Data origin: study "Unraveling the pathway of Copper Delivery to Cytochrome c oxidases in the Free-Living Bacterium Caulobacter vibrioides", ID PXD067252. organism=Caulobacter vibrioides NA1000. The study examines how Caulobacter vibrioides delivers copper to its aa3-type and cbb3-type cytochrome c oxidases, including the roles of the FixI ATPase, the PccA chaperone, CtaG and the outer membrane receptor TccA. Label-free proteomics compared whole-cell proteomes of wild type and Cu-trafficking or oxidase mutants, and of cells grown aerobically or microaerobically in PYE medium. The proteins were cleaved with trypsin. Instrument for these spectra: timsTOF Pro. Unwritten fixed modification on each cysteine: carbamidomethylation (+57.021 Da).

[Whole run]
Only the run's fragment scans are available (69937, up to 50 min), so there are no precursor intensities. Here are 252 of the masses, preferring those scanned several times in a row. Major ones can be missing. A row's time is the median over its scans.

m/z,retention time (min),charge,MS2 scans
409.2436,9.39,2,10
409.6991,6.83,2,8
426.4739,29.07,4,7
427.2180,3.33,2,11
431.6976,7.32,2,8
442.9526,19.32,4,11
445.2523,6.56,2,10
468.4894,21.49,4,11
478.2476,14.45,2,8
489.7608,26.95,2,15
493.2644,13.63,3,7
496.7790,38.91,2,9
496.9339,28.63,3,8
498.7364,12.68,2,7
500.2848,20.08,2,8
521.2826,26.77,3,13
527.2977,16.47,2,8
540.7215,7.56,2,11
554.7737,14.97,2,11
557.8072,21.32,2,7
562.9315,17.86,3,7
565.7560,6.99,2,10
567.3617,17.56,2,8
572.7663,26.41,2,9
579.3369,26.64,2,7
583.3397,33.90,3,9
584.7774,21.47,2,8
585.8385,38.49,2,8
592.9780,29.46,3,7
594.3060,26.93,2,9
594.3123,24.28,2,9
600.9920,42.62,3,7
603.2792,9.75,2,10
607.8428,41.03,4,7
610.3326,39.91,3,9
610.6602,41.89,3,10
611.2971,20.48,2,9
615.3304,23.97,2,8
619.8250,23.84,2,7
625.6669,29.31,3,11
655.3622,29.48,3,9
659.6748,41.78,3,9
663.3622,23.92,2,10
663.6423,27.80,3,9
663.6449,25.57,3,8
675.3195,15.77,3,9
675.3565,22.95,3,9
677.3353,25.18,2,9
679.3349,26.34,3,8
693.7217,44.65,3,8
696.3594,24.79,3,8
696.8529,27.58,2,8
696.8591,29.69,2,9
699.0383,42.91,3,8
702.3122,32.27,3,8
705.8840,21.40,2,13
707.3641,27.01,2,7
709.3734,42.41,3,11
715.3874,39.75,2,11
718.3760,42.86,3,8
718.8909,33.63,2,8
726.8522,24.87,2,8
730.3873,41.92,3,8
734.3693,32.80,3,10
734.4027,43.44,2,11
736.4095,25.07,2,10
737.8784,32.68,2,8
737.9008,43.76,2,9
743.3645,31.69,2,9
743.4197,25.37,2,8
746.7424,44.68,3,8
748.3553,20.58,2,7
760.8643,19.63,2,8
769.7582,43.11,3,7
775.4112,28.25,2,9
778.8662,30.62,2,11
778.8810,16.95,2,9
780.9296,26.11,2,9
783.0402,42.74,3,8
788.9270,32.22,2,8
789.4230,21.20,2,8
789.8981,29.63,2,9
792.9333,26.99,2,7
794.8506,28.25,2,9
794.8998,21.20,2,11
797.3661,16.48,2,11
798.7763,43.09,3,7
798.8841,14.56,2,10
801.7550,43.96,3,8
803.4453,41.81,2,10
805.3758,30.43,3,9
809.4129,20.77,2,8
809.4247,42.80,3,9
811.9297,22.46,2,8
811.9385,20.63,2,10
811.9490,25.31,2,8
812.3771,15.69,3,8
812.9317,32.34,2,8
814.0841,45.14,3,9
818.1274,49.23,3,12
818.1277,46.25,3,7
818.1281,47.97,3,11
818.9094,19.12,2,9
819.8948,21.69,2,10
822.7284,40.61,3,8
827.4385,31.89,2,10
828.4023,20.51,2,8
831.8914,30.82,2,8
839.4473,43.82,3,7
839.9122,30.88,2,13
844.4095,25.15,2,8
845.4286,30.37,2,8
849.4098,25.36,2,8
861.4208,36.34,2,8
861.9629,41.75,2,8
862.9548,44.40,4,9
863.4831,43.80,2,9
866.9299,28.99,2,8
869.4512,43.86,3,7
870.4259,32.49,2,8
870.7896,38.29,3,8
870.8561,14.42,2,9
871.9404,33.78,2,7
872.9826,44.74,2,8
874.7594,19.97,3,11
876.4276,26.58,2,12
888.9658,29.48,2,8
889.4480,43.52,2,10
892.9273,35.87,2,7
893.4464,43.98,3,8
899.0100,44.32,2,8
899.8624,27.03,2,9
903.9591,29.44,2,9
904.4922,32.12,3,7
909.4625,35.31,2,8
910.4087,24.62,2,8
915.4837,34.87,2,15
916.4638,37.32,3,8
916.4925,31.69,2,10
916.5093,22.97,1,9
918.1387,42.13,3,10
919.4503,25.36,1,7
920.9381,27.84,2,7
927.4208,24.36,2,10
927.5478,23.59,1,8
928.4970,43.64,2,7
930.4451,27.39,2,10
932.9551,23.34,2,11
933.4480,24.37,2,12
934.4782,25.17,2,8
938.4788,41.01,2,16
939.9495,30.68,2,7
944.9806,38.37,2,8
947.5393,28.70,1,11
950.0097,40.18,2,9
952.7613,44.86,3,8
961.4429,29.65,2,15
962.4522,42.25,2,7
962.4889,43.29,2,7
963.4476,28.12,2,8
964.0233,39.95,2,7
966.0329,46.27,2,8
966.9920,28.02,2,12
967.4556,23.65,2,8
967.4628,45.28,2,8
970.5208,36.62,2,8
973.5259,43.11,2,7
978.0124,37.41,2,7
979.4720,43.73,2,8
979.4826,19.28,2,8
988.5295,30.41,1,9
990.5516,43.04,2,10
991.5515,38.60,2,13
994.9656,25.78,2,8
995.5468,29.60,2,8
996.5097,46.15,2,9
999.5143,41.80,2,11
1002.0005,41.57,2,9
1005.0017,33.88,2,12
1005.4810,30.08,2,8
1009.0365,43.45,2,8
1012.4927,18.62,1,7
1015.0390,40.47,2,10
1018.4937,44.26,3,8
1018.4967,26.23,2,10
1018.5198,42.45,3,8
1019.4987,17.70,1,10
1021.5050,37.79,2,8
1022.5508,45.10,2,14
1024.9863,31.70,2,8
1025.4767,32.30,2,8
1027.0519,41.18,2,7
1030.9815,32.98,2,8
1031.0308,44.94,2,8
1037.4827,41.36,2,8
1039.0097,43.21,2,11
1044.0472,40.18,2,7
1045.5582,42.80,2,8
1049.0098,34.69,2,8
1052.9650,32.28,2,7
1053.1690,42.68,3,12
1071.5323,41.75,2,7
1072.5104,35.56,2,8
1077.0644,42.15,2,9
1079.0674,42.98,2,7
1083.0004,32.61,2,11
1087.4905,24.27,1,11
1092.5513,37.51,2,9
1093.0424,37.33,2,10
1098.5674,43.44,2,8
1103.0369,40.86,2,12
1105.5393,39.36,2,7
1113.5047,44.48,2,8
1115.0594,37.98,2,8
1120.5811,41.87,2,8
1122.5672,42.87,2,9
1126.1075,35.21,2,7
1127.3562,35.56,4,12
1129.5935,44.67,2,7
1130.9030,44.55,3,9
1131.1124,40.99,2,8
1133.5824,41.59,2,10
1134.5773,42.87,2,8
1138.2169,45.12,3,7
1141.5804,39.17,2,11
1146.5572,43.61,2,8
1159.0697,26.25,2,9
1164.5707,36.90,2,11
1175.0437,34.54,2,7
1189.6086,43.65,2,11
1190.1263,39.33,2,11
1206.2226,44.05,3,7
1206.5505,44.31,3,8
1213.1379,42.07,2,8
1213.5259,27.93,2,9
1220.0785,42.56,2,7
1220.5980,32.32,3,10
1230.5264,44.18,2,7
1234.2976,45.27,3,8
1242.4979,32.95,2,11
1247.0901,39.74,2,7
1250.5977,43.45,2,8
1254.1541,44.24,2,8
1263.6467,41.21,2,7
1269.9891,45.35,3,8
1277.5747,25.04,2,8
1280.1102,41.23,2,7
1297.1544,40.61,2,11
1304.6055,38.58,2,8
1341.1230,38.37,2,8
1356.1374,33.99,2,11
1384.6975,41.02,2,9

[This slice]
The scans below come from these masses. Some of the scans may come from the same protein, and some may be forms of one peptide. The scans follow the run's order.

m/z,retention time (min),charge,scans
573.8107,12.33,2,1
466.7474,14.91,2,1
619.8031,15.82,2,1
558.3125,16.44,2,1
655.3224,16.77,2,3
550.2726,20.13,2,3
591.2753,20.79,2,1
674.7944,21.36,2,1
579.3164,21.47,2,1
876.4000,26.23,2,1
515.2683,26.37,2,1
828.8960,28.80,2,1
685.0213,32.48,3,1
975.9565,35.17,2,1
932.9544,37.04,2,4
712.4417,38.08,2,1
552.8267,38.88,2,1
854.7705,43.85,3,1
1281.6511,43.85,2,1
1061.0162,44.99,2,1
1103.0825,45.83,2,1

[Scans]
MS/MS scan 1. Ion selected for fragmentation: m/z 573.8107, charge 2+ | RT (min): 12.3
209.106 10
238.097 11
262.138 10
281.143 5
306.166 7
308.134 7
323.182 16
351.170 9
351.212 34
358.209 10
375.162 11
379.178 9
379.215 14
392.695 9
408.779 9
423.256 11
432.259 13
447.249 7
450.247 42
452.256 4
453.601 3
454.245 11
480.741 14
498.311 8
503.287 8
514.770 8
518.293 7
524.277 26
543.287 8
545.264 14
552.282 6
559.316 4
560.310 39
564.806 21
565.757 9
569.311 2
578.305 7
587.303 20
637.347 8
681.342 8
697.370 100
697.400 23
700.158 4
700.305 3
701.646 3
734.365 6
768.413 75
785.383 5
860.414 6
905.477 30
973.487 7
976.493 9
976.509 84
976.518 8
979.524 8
Possible sequences:
1. VAAHAHGASGIR (prob. 99%)
Protein: L-lysine/L-arginine carboxypeptidase (CCNA_02754, A0A0H3CAM5)
Matched peaks: 432.259 y4, 503.287 y5, 560.310 y6, 697.370 y7, 768.413 y8, 905.477 y9, 976.509 y10, 524.277 y11^2+, 379.215 b4, 450.247 b5, 587.303 b6, 543.287 y6-NH3, 392.695 b9-H2O^2+, 351.212 a4, 564.806 p-H2O^2+

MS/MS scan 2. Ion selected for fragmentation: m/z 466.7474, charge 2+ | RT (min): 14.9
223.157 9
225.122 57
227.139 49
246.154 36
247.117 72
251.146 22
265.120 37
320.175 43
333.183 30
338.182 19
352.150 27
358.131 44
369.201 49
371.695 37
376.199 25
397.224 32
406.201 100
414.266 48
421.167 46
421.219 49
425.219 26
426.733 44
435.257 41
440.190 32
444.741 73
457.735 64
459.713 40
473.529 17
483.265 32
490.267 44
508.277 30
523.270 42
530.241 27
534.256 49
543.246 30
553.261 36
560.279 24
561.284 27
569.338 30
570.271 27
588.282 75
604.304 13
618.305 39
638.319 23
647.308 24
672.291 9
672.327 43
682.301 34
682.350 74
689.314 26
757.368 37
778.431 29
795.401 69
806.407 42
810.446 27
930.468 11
Possible sequences:
1. HLSSYTPK (prob. 98%)
Protein: Family 67 glycosyl hydrolase protein (CCNA_00578, A0A0H3C783)
Matched peaks: 508.277 y4, 682.350 y6, 251.146 b2, 338.182 b3, 425.219 b4, 588.282 b5, 689.314 b6, 227.139 y2-NH3, 490.267 y4-H2O, 320.175 b3-H2O, 570.271 b5-H2O, 223.157 a2, 560.279 a5, 457.735 p-H2O^2+, 352.150 int(SYT)

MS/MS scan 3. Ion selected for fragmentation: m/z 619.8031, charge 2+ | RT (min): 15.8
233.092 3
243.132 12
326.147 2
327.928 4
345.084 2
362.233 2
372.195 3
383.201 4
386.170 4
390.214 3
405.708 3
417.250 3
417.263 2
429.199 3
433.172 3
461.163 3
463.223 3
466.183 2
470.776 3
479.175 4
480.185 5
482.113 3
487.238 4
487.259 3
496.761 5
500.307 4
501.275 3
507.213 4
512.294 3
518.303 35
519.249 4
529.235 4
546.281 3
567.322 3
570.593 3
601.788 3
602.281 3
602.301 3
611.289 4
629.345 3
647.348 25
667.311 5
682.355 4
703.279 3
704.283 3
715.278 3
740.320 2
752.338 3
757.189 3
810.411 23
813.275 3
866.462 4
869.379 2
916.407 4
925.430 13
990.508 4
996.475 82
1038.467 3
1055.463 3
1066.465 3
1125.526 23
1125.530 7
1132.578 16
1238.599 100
Possible sequences:
1. LEADYETGGRK (prob. 99%)
Protein: Alkaline phosphatase (CCNA_02545, A0A0H3CCE1)
Matched peaks: 417.263 y4, 518.303 y5, 647.348 y6, 810.411 y7, 405.708 y7^2+, 925.430 y8, 463.223 y8^2+, 996.475 y9, 1125.526 y10, 243.132 b2, 429.199 b4, 501.275 y5-NH3, 629.345 y6-H2O, 611.289 p-NH3^2+, 1238.599 p, 479.175 int(EADY)

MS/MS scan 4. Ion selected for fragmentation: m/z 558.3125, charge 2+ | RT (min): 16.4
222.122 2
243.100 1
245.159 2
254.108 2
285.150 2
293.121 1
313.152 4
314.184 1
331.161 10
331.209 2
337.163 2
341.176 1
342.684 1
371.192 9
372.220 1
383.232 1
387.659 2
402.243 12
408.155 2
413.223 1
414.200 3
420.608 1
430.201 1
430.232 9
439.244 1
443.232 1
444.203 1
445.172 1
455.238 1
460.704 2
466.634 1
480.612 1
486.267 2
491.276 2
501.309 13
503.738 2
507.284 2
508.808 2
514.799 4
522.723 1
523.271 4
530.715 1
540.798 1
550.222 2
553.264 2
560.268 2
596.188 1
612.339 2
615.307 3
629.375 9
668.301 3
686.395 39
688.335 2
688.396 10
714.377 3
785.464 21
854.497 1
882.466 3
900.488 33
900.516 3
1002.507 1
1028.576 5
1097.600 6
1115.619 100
Possible sequences:
1. SKDVGQVAVGR (prob. 99%)
Protein: L-lysine/L-arginine carboxypeptidase (CCNA_02754, A0A0H3CAM5)
Matched peaks: 331.209 y3, 402.243 y4, 501.309 y5, 629.375 y6, 686.395 y7, 785.464 y8, 900.488 y9, 1028.576 y10, 514.799 y10^2+, 331.161 b3, 430.232 b4, 615.307 b6, 714.377 b7, 314.184 y3-NH3, 612.339 y6-NH3, 882.466 y9-H2O, 313.152 b3-H2O, 1115.619 p

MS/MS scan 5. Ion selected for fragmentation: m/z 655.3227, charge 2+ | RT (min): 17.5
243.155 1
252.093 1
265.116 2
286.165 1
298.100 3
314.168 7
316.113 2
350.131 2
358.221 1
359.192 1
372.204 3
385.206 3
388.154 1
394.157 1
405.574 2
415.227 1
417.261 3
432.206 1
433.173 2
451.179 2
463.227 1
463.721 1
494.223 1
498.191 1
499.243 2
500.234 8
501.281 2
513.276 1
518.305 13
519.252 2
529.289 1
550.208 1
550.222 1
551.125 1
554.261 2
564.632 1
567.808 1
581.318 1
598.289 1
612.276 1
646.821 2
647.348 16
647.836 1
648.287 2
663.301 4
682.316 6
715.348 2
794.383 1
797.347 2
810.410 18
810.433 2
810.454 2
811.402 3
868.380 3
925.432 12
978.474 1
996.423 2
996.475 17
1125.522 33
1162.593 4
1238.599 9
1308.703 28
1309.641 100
Against scan 3, the neutral mass is about 71.04 Da heavier. The peaks in common include that scan's y4, y5, y6, y7, y8, y8^2+, y9 and y10. Moved by the same mass: scan 3's b2 to 314.168 (b3 here), b4 to 500.234 (b5 here).
Possible sequences:
1. ALEADYETGGRK (prob. 99%)
Protein: Alkaline phosphatase (CCNA_02545, A0A0H3CCE1)
Matched peaks: 417.261 y4, 518.305 y5, 647.348 y6, 810.410 y7, 925.432 y8, 463.227 y8^2+, 996.475 y9, 1125.522 y10, 1238.599 y11, 314.168 b3, 385.206 b4, 500.234 b5, 663.301 b6, 501.281 y5-NH3, 978.474 y9-H2O, 554.261 y10-H2O^2+, 646.821 p-NH3^2+, 1309.641 p, 316.113 int(EAD), 451.179 int(YETG)

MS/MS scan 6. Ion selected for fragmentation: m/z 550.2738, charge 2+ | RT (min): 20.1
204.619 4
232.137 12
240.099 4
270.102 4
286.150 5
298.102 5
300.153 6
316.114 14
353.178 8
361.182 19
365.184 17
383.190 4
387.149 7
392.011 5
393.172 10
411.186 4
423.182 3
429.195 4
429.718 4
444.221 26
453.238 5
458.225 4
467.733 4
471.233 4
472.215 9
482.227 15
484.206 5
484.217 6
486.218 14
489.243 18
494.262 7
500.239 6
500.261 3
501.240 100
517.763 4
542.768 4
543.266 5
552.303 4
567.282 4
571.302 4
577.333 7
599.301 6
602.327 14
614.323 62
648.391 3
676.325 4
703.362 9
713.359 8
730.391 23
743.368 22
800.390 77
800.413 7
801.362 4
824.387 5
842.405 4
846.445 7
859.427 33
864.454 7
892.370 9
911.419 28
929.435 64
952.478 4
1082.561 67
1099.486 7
Possible sequences:
1. AVEGELGPDGR (prob. 99%)
Protein: Acetyltransferase (CCNA_00120, A0A0H3C608)
Matched peaks: 232.137 y2, 444.221 y4, 501.240 y5, 614.323 y6, 743.368 y7, 800.390 y8, 929.435 y9, 300.153 b3, 486.218 b5, 599.301 b6, 484.217 y5-NH3, 911.419 y9-H2O, 458.225 a5, 298.102 int(EGE-H2O), 316.114 int(EGE), 383.190 int(LGPD), 429.195 int(EGEL)

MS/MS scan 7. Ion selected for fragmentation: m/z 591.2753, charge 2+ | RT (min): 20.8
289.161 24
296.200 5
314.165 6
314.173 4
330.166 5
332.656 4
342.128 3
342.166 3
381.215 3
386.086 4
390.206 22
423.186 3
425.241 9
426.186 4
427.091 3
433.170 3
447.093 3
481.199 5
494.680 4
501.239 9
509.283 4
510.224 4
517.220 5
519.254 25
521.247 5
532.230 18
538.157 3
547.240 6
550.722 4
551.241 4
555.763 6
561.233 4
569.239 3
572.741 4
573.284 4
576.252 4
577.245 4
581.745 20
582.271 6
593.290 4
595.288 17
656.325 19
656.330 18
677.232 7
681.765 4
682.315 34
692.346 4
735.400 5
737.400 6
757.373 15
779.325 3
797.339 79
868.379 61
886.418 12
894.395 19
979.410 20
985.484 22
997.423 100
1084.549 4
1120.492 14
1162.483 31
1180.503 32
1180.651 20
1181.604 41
Against scan 5, the neutral mass is about 128.09 Da lighter. Recurring here: scan 5's b3. Moved by the same mass: scan 5's y4 to 289.161 (y3 here), y5 to 390.206 (y4 here), y6 to 519.254 (y5 here), y7 to 682.315 (y6 here), y8 to 797.339 (y7 here).
Possible sequences:
1. ALEADYETGGR (prob. 99%)
Protein: Alkaline phosphatase (CCNA_02545, A0A0H3CCE1)
Matched peaks: 289.161 y3, 390.206 y4, 519.254 y5, 682.315 y6, 797.339 y7, 868.379 y8, 997.423 y9, 555.763 y10^2+, 314.173 b3, 501.239 y5-H2O, 332.656 y6-H2O^2+, 779.325 y7-H2O, 426.186 y8-NH3^2+, 979.410 y9-H2O, 547.240 y10-NH3^2+, 582.271 p-H2O^2+

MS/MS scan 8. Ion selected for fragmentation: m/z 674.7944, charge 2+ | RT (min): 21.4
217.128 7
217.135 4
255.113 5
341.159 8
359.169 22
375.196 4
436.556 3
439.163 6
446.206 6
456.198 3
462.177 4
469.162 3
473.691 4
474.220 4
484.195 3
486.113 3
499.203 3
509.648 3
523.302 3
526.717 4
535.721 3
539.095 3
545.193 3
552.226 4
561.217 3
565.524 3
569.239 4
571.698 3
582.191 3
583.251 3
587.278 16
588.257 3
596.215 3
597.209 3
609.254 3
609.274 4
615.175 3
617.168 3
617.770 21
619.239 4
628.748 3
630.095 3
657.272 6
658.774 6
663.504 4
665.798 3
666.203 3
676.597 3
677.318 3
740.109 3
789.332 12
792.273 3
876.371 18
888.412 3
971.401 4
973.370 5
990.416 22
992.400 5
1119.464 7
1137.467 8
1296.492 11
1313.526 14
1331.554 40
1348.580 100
Possible sequences:
1. NPFNSDSPDEAR (prob. 99%)
Protein: L-lysine/L-arginine carboxypeptidase (CCNA_02754, A0A0H3CAM5)
Matched peaks: 375.196 y3, 587.278 y5, 789.332 y7, 876.371 y8, 990.416 y9, 1137.467 y10, 569.239 y10^2+, 617.770 y11^2+, 359.169 b3, 973.370 y9-NH3, 1119.464 y10-H2O, 609.254 y11-NH3^2+, 341.159 b3-H2O, 657.272 b6-H2O, 665.798 p-H2O^2+

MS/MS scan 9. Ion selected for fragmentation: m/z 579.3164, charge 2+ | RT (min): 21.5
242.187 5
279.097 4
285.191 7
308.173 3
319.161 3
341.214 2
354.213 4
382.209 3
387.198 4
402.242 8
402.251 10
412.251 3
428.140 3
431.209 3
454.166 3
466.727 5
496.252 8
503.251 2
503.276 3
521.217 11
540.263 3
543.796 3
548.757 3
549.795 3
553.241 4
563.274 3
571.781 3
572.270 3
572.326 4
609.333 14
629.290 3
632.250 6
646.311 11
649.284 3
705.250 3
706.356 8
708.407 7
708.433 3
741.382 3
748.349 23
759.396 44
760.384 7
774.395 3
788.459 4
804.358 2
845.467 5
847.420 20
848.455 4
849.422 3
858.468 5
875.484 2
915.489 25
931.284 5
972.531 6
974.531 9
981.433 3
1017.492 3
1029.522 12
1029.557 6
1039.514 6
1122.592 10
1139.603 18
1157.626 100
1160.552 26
Possible sequences:
1. KNGVLEDNLR (prob. 99%)
Protein: L-lysine/L-arginine carboxypeptidase (CCNA_02754, A0A0H3CAM5)
Matched peaks: 402.242 y3, 646.311 y5, 759.396 y6, 858.468 y7, 915.489 y8, 1029.522 y9, 629.290 y5-NH3, 741.382 y6-H2O, 382.209 b4-NH3, 1157.626 p

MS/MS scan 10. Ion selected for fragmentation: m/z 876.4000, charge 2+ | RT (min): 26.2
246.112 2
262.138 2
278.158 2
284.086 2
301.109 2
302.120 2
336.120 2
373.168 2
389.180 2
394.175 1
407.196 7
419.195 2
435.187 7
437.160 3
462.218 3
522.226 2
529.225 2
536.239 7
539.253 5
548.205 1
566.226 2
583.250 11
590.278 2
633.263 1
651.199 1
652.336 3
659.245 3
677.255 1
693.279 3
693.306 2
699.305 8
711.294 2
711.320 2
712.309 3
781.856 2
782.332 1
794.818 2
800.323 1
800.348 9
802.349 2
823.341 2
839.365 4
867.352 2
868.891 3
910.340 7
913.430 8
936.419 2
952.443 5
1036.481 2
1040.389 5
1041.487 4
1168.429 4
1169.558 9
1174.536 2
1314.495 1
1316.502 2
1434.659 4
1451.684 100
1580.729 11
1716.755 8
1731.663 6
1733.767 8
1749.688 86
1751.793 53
Possible sequences:
1. GNEPGQQQLTYEEMK (prob. 99%)
Protein: L-lysine/L-arginine carboxypeptidase (CCNA_02754, A0A0H3CAM5)
Matched peaks: 278.158 y2, 407.196 y3, 536.239 y4, 699.305 y5, 800.348 y6, 913.430 y7, 1041.487 y8, 1169.558 y9, 1451.684 y12, 1580.729 y13, 301.109 b3, 583.250 b6, 711.294 b7, 839.365 b8, 952.443 b9, 389.180 y3-H2O, 782.332 y6-H2O, 1434.659 y12-NH3, 781.856 y13-H2O^2+, 284.086 b3-NH3, 566.226 b6-NH3, 693.306 b7-H2O, 1036.481 b10-NH3, 1751.793 p

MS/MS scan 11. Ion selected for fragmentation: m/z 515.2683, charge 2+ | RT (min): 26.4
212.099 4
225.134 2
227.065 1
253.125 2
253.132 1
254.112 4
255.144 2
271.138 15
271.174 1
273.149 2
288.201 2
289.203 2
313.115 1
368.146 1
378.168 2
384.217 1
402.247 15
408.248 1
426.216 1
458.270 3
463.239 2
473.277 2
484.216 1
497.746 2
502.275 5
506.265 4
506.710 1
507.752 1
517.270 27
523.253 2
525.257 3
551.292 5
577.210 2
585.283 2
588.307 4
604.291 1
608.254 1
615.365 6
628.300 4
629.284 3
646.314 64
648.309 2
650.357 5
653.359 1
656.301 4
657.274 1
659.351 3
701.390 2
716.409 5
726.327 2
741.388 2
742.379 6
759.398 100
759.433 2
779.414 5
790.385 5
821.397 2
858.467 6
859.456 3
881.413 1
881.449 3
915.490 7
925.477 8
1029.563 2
Compared with scan 9, this peptide measures about 128.10 Da lighter. Recurring here: that scan's y3, y5, y6, y7 and y8.
Possible sequences:
1. NGVLEDNLR (prob. 99%)
Protein: L-lysine/L-arginine carboxypeptidase (CCNA_02754, A0A0H3CAM5)
Matched peaks: 288.201 y2, 402.247 y3, 517.270 y4, 646.314 y5, 759.398 y6, 858.467 y7, 915.490 y8, 271.138 b3, 384.217 b4, 628.300 b6, 271.174 y2-NH3, 629.284 y5-NH3, 741.388 y6-H2O, 742.379 y6-NH3, 253.132 b3-H2O, 254.112 b3-NH3, 506.265 p-H2O^2+

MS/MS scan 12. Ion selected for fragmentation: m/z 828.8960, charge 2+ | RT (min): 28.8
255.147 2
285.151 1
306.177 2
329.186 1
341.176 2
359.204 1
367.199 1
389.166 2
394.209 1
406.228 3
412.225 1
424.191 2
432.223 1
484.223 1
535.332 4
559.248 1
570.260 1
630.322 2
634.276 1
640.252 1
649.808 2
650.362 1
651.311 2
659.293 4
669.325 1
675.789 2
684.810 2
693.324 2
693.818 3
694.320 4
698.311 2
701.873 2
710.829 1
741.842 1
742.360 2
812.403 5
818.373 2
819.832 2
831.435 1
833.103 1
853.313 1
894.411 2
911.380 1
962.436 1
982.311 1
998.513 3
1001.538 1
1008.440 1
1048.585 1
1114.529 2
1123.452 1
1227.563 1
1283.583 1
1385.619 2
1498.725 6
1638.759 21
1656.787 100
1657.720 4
Possible sequences:
1. TGISANDWYDKTTGK (prob. 99%)
Protein: Alkaline phosphatase (CCNA_02545, A0A0H3CCE1)
Matched peaks: 406.228 y4, 812.403 y7, 998.513 y8, 1227.563 y10, 649.808 y11^2+, 1385.619 y12, 693.324 y12^2+, 1498.725 y13, 659.293 b7, 1008.440 b9, 1123.452 b10, 684.810 y12-NH3^2+, 341.176 b4-H2O, 412.225 b5-H2O, 1656.787 p

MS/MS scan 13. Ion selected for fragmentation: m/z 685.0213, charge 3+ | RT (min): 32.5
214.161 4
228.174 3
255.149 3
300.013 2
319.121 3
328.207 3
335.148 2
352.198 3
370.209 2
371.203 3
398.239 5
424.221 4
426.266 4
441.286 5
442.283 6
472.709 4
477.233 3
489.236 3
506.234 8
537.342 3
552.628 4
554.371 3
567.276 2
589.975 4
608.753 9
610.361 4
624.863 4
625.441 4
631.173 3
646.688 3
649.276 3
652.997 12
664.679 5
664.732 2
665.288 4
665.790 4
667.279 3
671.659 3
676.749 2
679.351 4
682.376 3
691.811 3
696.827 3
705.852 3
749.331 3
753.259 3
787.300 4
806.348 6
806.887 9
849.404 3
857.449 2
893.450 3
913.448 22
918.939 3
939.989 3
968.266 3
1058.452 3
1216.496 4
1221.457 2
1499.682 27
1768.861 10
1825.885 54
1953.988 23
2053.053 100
Possible sequences:
1. VKGGVLVALSADHGGADMAER (prob. 99%)
Protein: Alkaline phosphatase (CCNA_02545, A0A0H3CCE1)
Matched peaks: 506.234 y4, 749.331 y7, 806.348 y8, 1058.452 y10, 1216.496 y12, 608.753 y12^2+, 665.288 y13^2+, 1499.682 y15, 806.887 y16^2+, 1768.861 y18, 1825.885 y19, 913.448 y19^2+, 1953.988 y20, 228.174 b2, 441.286 b5, 554.371 b6, 939.989 b20^2+, 691.811 y14-H2O^2+, 537.342 b6-NH3, 679.351 p-NH3^3+, 2053.053 p, 665.790 y13^2+ isotope

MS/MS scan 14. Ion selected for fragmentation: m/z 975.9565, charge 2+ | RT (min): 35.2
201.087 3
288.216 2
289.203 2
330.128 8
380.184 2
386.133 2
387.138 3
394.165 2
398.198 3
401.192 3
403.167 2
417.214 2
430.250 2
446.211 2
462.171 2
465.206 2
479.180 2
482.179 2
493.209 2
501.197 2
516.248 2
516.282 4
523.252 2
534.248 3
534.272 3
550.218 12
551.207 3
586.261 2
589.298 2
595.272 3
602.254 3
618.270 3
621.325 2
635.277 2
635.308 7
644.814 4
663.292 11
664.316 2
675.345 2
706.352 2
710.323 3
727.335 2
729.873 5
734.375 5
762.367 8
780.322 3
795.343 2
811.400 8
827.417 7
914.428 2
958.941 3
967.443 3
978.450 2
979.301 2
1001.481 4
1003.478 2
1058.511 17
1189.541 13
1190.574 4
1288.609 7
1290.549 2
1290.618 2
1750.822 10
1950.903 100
Possible sequences:
1. AEEYGIVMGSSHAEAMLR (prob. 99%)
Protein: Family 67 glycosyl hydrolase protein (CCNA_00578, A0A0H3C783)
Matched peaks: 827.417 y7, 1001.481 y9, 1058.511 y10, 1189.541 y11, 595.272 y11^2+, 1288.609 y12, 644.814 y12^2+, 729.873 y14^2+, 811.400 y15^2+, 1750.822 y16, 201.087 b2, 330.128 b3, 550.218 b5, 663.292 b6, 762.367 b7, 586.261 y11-H2O^2+, 734.375 a7, 967.443 p-NH3^2+, 1950.903 p, 403.167 int(AEAM), 479.180 int(EEYG)

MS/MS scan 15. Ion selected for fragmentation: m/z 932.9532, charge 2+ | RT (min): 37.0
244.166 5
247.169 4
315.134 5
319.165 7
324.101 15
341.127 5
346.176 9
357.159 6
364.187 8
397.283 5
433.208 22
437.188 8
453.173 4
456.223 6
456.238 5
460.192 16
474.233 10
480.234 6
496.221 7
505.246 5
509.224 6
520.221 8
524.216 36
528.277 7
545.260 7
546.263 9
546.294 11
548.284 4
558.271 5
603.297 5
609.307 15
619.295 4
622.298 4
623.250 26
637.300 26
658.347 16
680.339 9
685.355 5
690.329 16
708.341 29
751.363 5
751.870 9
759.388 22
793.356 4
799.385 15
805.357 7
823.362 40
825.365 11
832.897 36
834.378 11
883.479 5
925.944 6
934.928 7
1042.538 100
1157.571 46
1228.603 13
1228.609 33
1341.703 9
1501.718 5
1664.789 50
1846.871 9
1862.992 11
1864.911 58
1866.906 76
Possible sequences:
1. TVYCLADPSVTLADDPK (prob. 99%)
Protein: Alkaline phosphatase (CCNA_02545, A0A0H3CCE1)
Matched peaks: 244.166 y2, 545.260 y5, 658.347 y6, 759.388 y7, 1042.538 y10, 1157.571 y11, 1228.603 y12, 1341.703 y13, 1501.718 y14, 751.363 y14^2+, 1664.789 y15, 832.897 y15^2+, 364.187 b3, 524.216 b4, 637.300 b5, 708.341 b6, 823.362 b7, 346.176 b3-H2O, 619.295 b5-H2O, 690.329 b6-H2O, 805.357 b7-H2O, 496.221 a4, 609.307 a5, 680.339 a6, 1864.911 p, 324.101 int(YC), 437.188 int(YCL), 751.870 y14^2+ isotope

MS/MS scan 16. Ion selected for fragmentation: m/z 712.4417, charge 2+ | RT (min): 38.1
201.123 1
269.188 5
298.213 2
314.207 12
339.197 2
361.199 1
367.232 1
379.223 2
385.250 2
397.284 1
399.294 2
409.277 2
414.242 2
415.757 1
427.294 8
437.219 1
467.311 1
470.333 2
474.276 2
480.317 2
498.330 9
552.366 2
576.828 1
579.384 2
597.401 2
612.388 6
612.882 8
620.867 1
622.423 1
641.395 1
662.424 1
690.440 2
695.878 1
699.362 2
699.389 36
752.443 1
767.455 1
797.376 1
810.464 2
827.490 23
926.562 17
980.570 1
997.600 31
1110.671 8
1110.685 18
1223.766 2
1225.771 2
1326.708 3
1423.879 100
Possible sequences:
1. TVLLAVKPQIWR (prob. 99%)
Protein: Pyrroline-5-carboxylate reductase (proC, A0A0H3C3Y5)
Matched peaks: 361.199 y2, 474.276 y3, 699.389 y5, 827.490 y6, 414.242 y6^2+, 926.562 y7, 997.600 y8, 1110.685 y9, 1223.766 y10, 612.388 y10^2+, 201.123 b2, 314.207 b3, 427.294 b4, 498.330 b5, 597.401 b6, 810.464 y6-NH3, 980.570 y8-NH3, 409.277 b4-H2O, 480.317 b5-H2O, 579.384 b6-H2O, 470.333 a5, 1423.879 p, 298.213 int(LLA), 397.284 int(VLLA)

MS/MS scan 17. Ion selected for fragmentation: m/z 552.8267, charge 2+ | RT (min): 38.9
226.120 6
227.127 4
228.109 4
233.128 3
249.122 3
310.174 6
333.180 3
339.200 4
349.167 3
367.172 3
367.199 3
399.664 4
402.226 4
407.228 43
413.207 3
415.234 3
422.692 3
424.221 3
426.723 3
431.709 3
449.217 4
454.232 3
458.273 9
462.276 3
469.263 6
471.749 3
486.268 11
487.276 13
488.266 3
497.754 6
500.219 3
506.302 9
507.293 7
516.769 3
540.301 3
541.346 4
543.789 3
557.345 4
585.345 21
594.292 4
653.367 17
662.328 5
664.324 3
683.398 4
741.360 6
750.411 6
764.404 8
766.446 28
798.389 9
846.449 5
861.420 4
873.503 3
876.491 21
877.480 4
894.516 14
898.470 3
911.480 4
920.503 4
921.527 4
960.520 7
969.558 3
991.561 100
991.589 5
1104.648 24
Possible sequences:
1. IPQIFVPYK (prob. 99%)
Protein: Family 67 glycosyl hydrolase protein (CCNA_00578, A0A0H3C783)
Matched peaks: 310.174 y2, 407.228 y3, 506.302 y4, 653.367 y5, 766.446 y6, 894.516 y7, 991.561 y8, 339.200 b3, 877.480 y7-NH3, 1104.648 p, 226.120 int(PQ), 486.268 int(PQIF)

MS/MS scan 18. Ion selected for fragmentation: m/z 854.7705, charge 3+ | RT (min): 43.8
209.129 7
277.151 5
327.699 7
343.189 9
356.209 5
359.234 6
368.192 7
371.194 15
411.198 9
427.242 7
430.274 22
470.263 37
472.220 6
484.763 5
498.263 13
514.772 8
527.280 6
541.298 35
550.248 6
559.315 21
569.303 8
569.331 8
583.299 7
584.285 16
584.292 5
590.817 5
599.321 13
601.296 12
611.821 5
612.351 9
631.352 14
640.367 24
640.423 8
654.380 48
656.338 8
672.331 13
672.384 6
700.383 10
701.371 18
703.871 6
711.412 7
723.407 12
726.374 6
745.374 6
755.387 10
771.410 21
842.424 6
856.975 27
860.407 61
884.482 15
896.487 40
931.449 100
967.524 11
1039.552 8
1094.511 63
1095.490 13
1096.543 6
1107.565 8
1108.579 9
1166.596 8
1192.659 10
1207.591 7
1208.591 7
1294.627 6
Possible sequences:
1. VMPTTAVAIGQGAASLYADDAEALAR (prob. 99%)
Protein: Pyrroline-5-carboxylate reductase (proC, A0A0H3C3Y5)
Matched peaks: 359.234 y3, 430.274 y4, 559.315 y5, 745.374 y7, 860.407 y8, 931.449 y9, 1094.511 y10, 1207.591 y11, 1294.627 y12, 1166.596 y24^2+, 601.296 b6, 700.383 b7, 771.410 b8, 884.482 b9, 612.351 y6-H2O, 583.299 b6-H2O, 1108.579 b12-H2O, 371.194 int(PTTA), 541.298 int(PTTAVA), 1208.591 y11 isotope

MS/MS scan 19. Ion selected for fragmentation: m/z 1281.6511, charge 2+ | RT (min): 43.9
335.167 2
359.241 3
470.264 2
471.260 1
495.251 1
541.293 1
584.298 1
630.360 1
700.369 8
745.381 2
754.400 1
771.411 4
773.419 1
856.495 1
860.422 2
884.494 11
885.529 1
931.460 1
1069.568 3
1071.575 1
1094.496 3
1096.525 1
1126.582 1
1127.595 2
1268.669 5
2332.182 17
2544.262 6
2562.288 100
Same neutral mass as scan 18, in a different charge state and at about the same time. Recurring here: that scan's b7, b8, b9, y3, y7, y8, y9 and y10.
Possible sequences:
1. VMPTTAVAIGQGAASLYADDAEALAR (prob. 99%)
Protein: Pyrroline-5-carboxylate reductase (proC, A0A0H3C3Y5)
Matched peaks: 359.241 y3, 630.360 y6, 745.381 y7, 860.422 y8, 931.460 y9, 1094.496 y10, 2332.182 y24, 700.369 b7, 771.411 b8, 884.494 b9, 1069.568 b11, 1126.582 b12, 1268.669 b14, 856.495 a9, 2562.288 p, 470.264 int(PTTAV), 1127.595 b12 isotope

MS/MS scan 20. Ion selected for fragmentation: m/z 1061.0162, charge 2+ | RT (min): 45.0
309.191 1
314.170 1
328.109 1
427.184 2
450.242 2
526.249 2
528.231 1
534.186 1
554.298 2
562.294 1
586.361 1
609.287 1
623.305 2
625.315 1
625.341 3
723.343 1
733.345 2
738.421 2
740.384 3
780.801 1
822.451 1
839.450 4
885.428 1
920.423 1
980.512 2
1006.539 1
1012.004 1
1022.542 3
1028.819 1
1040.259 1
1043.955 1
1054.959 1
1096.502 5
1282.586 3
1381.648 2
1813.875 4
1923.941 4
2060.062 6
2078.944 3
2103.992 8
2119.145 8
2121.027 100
Possible sequences:
1. VPDDVTIVWPDDNFGYIR (prob. 90%)
Protein: Family 67 glycosyl hydrolase protein (CCNA_00578, A0A0H3C783)
Matched peaks: 1096.502 y9, 1282.586 y10, 1381.648 y11, 427.184 b4, 526.249 b5, 740.384 b7, 839.450 b8, 609.287 b6-H2O, 2121.027 p

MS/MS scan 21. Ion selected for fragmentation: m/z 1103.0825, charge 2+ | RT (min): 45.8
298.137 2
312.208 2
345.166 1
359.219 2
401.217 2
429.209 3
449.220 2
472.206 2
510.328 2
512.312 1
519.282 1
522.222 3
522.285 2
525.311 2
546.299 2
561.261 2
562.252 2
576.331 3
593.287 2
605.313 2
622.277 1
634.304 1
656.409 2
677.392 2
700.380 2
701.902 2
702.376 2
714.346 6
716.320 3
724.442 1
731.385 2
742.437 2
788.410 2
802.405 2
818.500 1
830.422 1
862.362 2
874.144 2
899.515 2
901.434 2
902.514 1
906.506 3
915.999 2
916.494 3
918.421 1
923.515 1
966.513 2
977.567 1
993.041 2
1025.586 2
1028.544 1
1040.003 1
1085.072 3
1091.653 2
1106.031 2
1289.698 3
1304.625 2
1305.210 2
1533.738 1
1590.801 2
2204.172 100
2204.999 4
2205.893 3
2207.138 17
Possible sequences:
1. YGATPLQAIQ[+0.9840]SATLTAAEALGR as its M+1 isotope (prob. 50%)
Protein: L-lysine/L-arginine carboxypeptidase (CCNA_02754, A0A0H3CAM5), if the peptide is right
Matched peaks: 906.506 y18^2+, 731.385 b7, 802.405 b8, 714.346 b7-NH3

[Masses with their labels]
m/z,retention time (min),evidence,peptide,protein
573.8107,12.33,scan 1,VAAHAHGASGIR,L-lysine/L-arginine carboxypeptidase (A0A0H3CAM5)
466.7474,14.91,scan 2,HLSSYTPK,Family 67 glycosyl hydrolase protein (A0A0H3C783)
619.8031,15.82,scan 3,LEADYETGGRK,Alkaline phosphatase (A0A0H3CCE1)
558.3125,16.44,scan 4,SKDVGQVAVGR,L-lysine/L-arginine carboxypeptidase (A0A0H3CAM5)
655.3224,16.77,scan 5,ALEADYETGGRK,Alkaline phosphatase (A0A0H3CCE1)
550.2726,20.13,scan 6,AVEGELGPDGR,Acetyltransferase (A0A0H3C608)
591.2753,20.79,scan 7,ALEADYETGGR,Alkaline phosphatase (A0A0H3CCE1)
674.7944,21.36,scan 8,NPFNSDSPDEAR,L-lysine/L-arginine carboxypeptidase (A0A0H3CAM5)
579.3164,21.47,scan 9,KNGVLEDNLR,L-lysine/L-arginine carboxypeptidase (A0A0H3CAM5)
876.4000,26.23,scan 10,GNEPGQQQLTYEEMK,L-lysine/L-arginine carboxypeptidase (A0A0H3CAM5)
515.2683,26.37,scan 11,NGVLEDNLR,L-lysine/L-arginine carboxypeptidase (A0A0H3CAM5)
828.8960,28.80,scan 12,TGISANDWYDKTTGK,Alkaline phosphatase (A0A0H3CCE1)
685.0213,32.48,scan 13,VKGGVLVALSADHGGADMAER,Alkaline phosphatase (A0A0H3CCE1)
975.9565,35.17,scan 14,AEEYGIVMGSSHAEAMLR,Family 67 glycosyl hydrolase protein (A0A0H3C783)
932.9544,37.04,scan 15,TVYCLADPSVTLADDPK,Alkaline phosphatase (A0A0H3CCE1)
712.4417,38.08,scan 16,TVLLAVKPQIWR,proC
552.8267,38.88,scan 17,IPQIFVPYK,Family 67 glycosyl hydrolase protein (A0A0H3C783)
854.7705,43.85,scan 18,VMPTTAVAIGQGAASLYADDAEALAR,proC
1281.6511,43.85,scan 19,VMPTTAVAIGQGAASLYADDAEALAR,proC
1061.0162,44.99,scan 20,VPDDVTIVWPDDNFGYIR,Family 67 glycosyl hydrolase protein (A0A0H3C783)
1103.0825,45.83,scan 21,YGATPLQAIQ[+0.9840]SATLTAAEALGR as its M+1 isotope (uncertain),"L-lysine/L-arginine carboxypeptidase (A0A0H3CAM5), if the peptide is right"

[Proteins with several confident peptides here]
- Scans 1, 4, 8, 9, 10 and 11: 6 peptides of L-lysine/L-arginine carboxypeptidase (CCNA_02754, A0A0H3CAM5). These scans cover residues 188-199, 225-239, 252-263, 310-319 and 388-398 of its 432 residues. Scan 21 may belong here too.
- Scans 2, 14, 17 and 20: 4 peptides of Family 67 glycosyl hydrolase protein (CCNA_00578, A0A0H3C783). These scans cover residues 275-292, 379-387, 399-416 and 553-560 of its 845 residues.
- Scans 3, 5, 7, 12, 13 and 15: 6 peptides of Alkaline phosphatase (CCNA_02545, A0A0H3CCE1). These scans cover residues 87-118, 231-242 and 336-356 of its 557 residues.
- Scans 16, 18 and 19: 2 peptides of Pyrroline-5-carboxylate reductase (proC, A0A0H3C3Y5). These scans cover residues 60-71 and 111-136 of its 260 residues.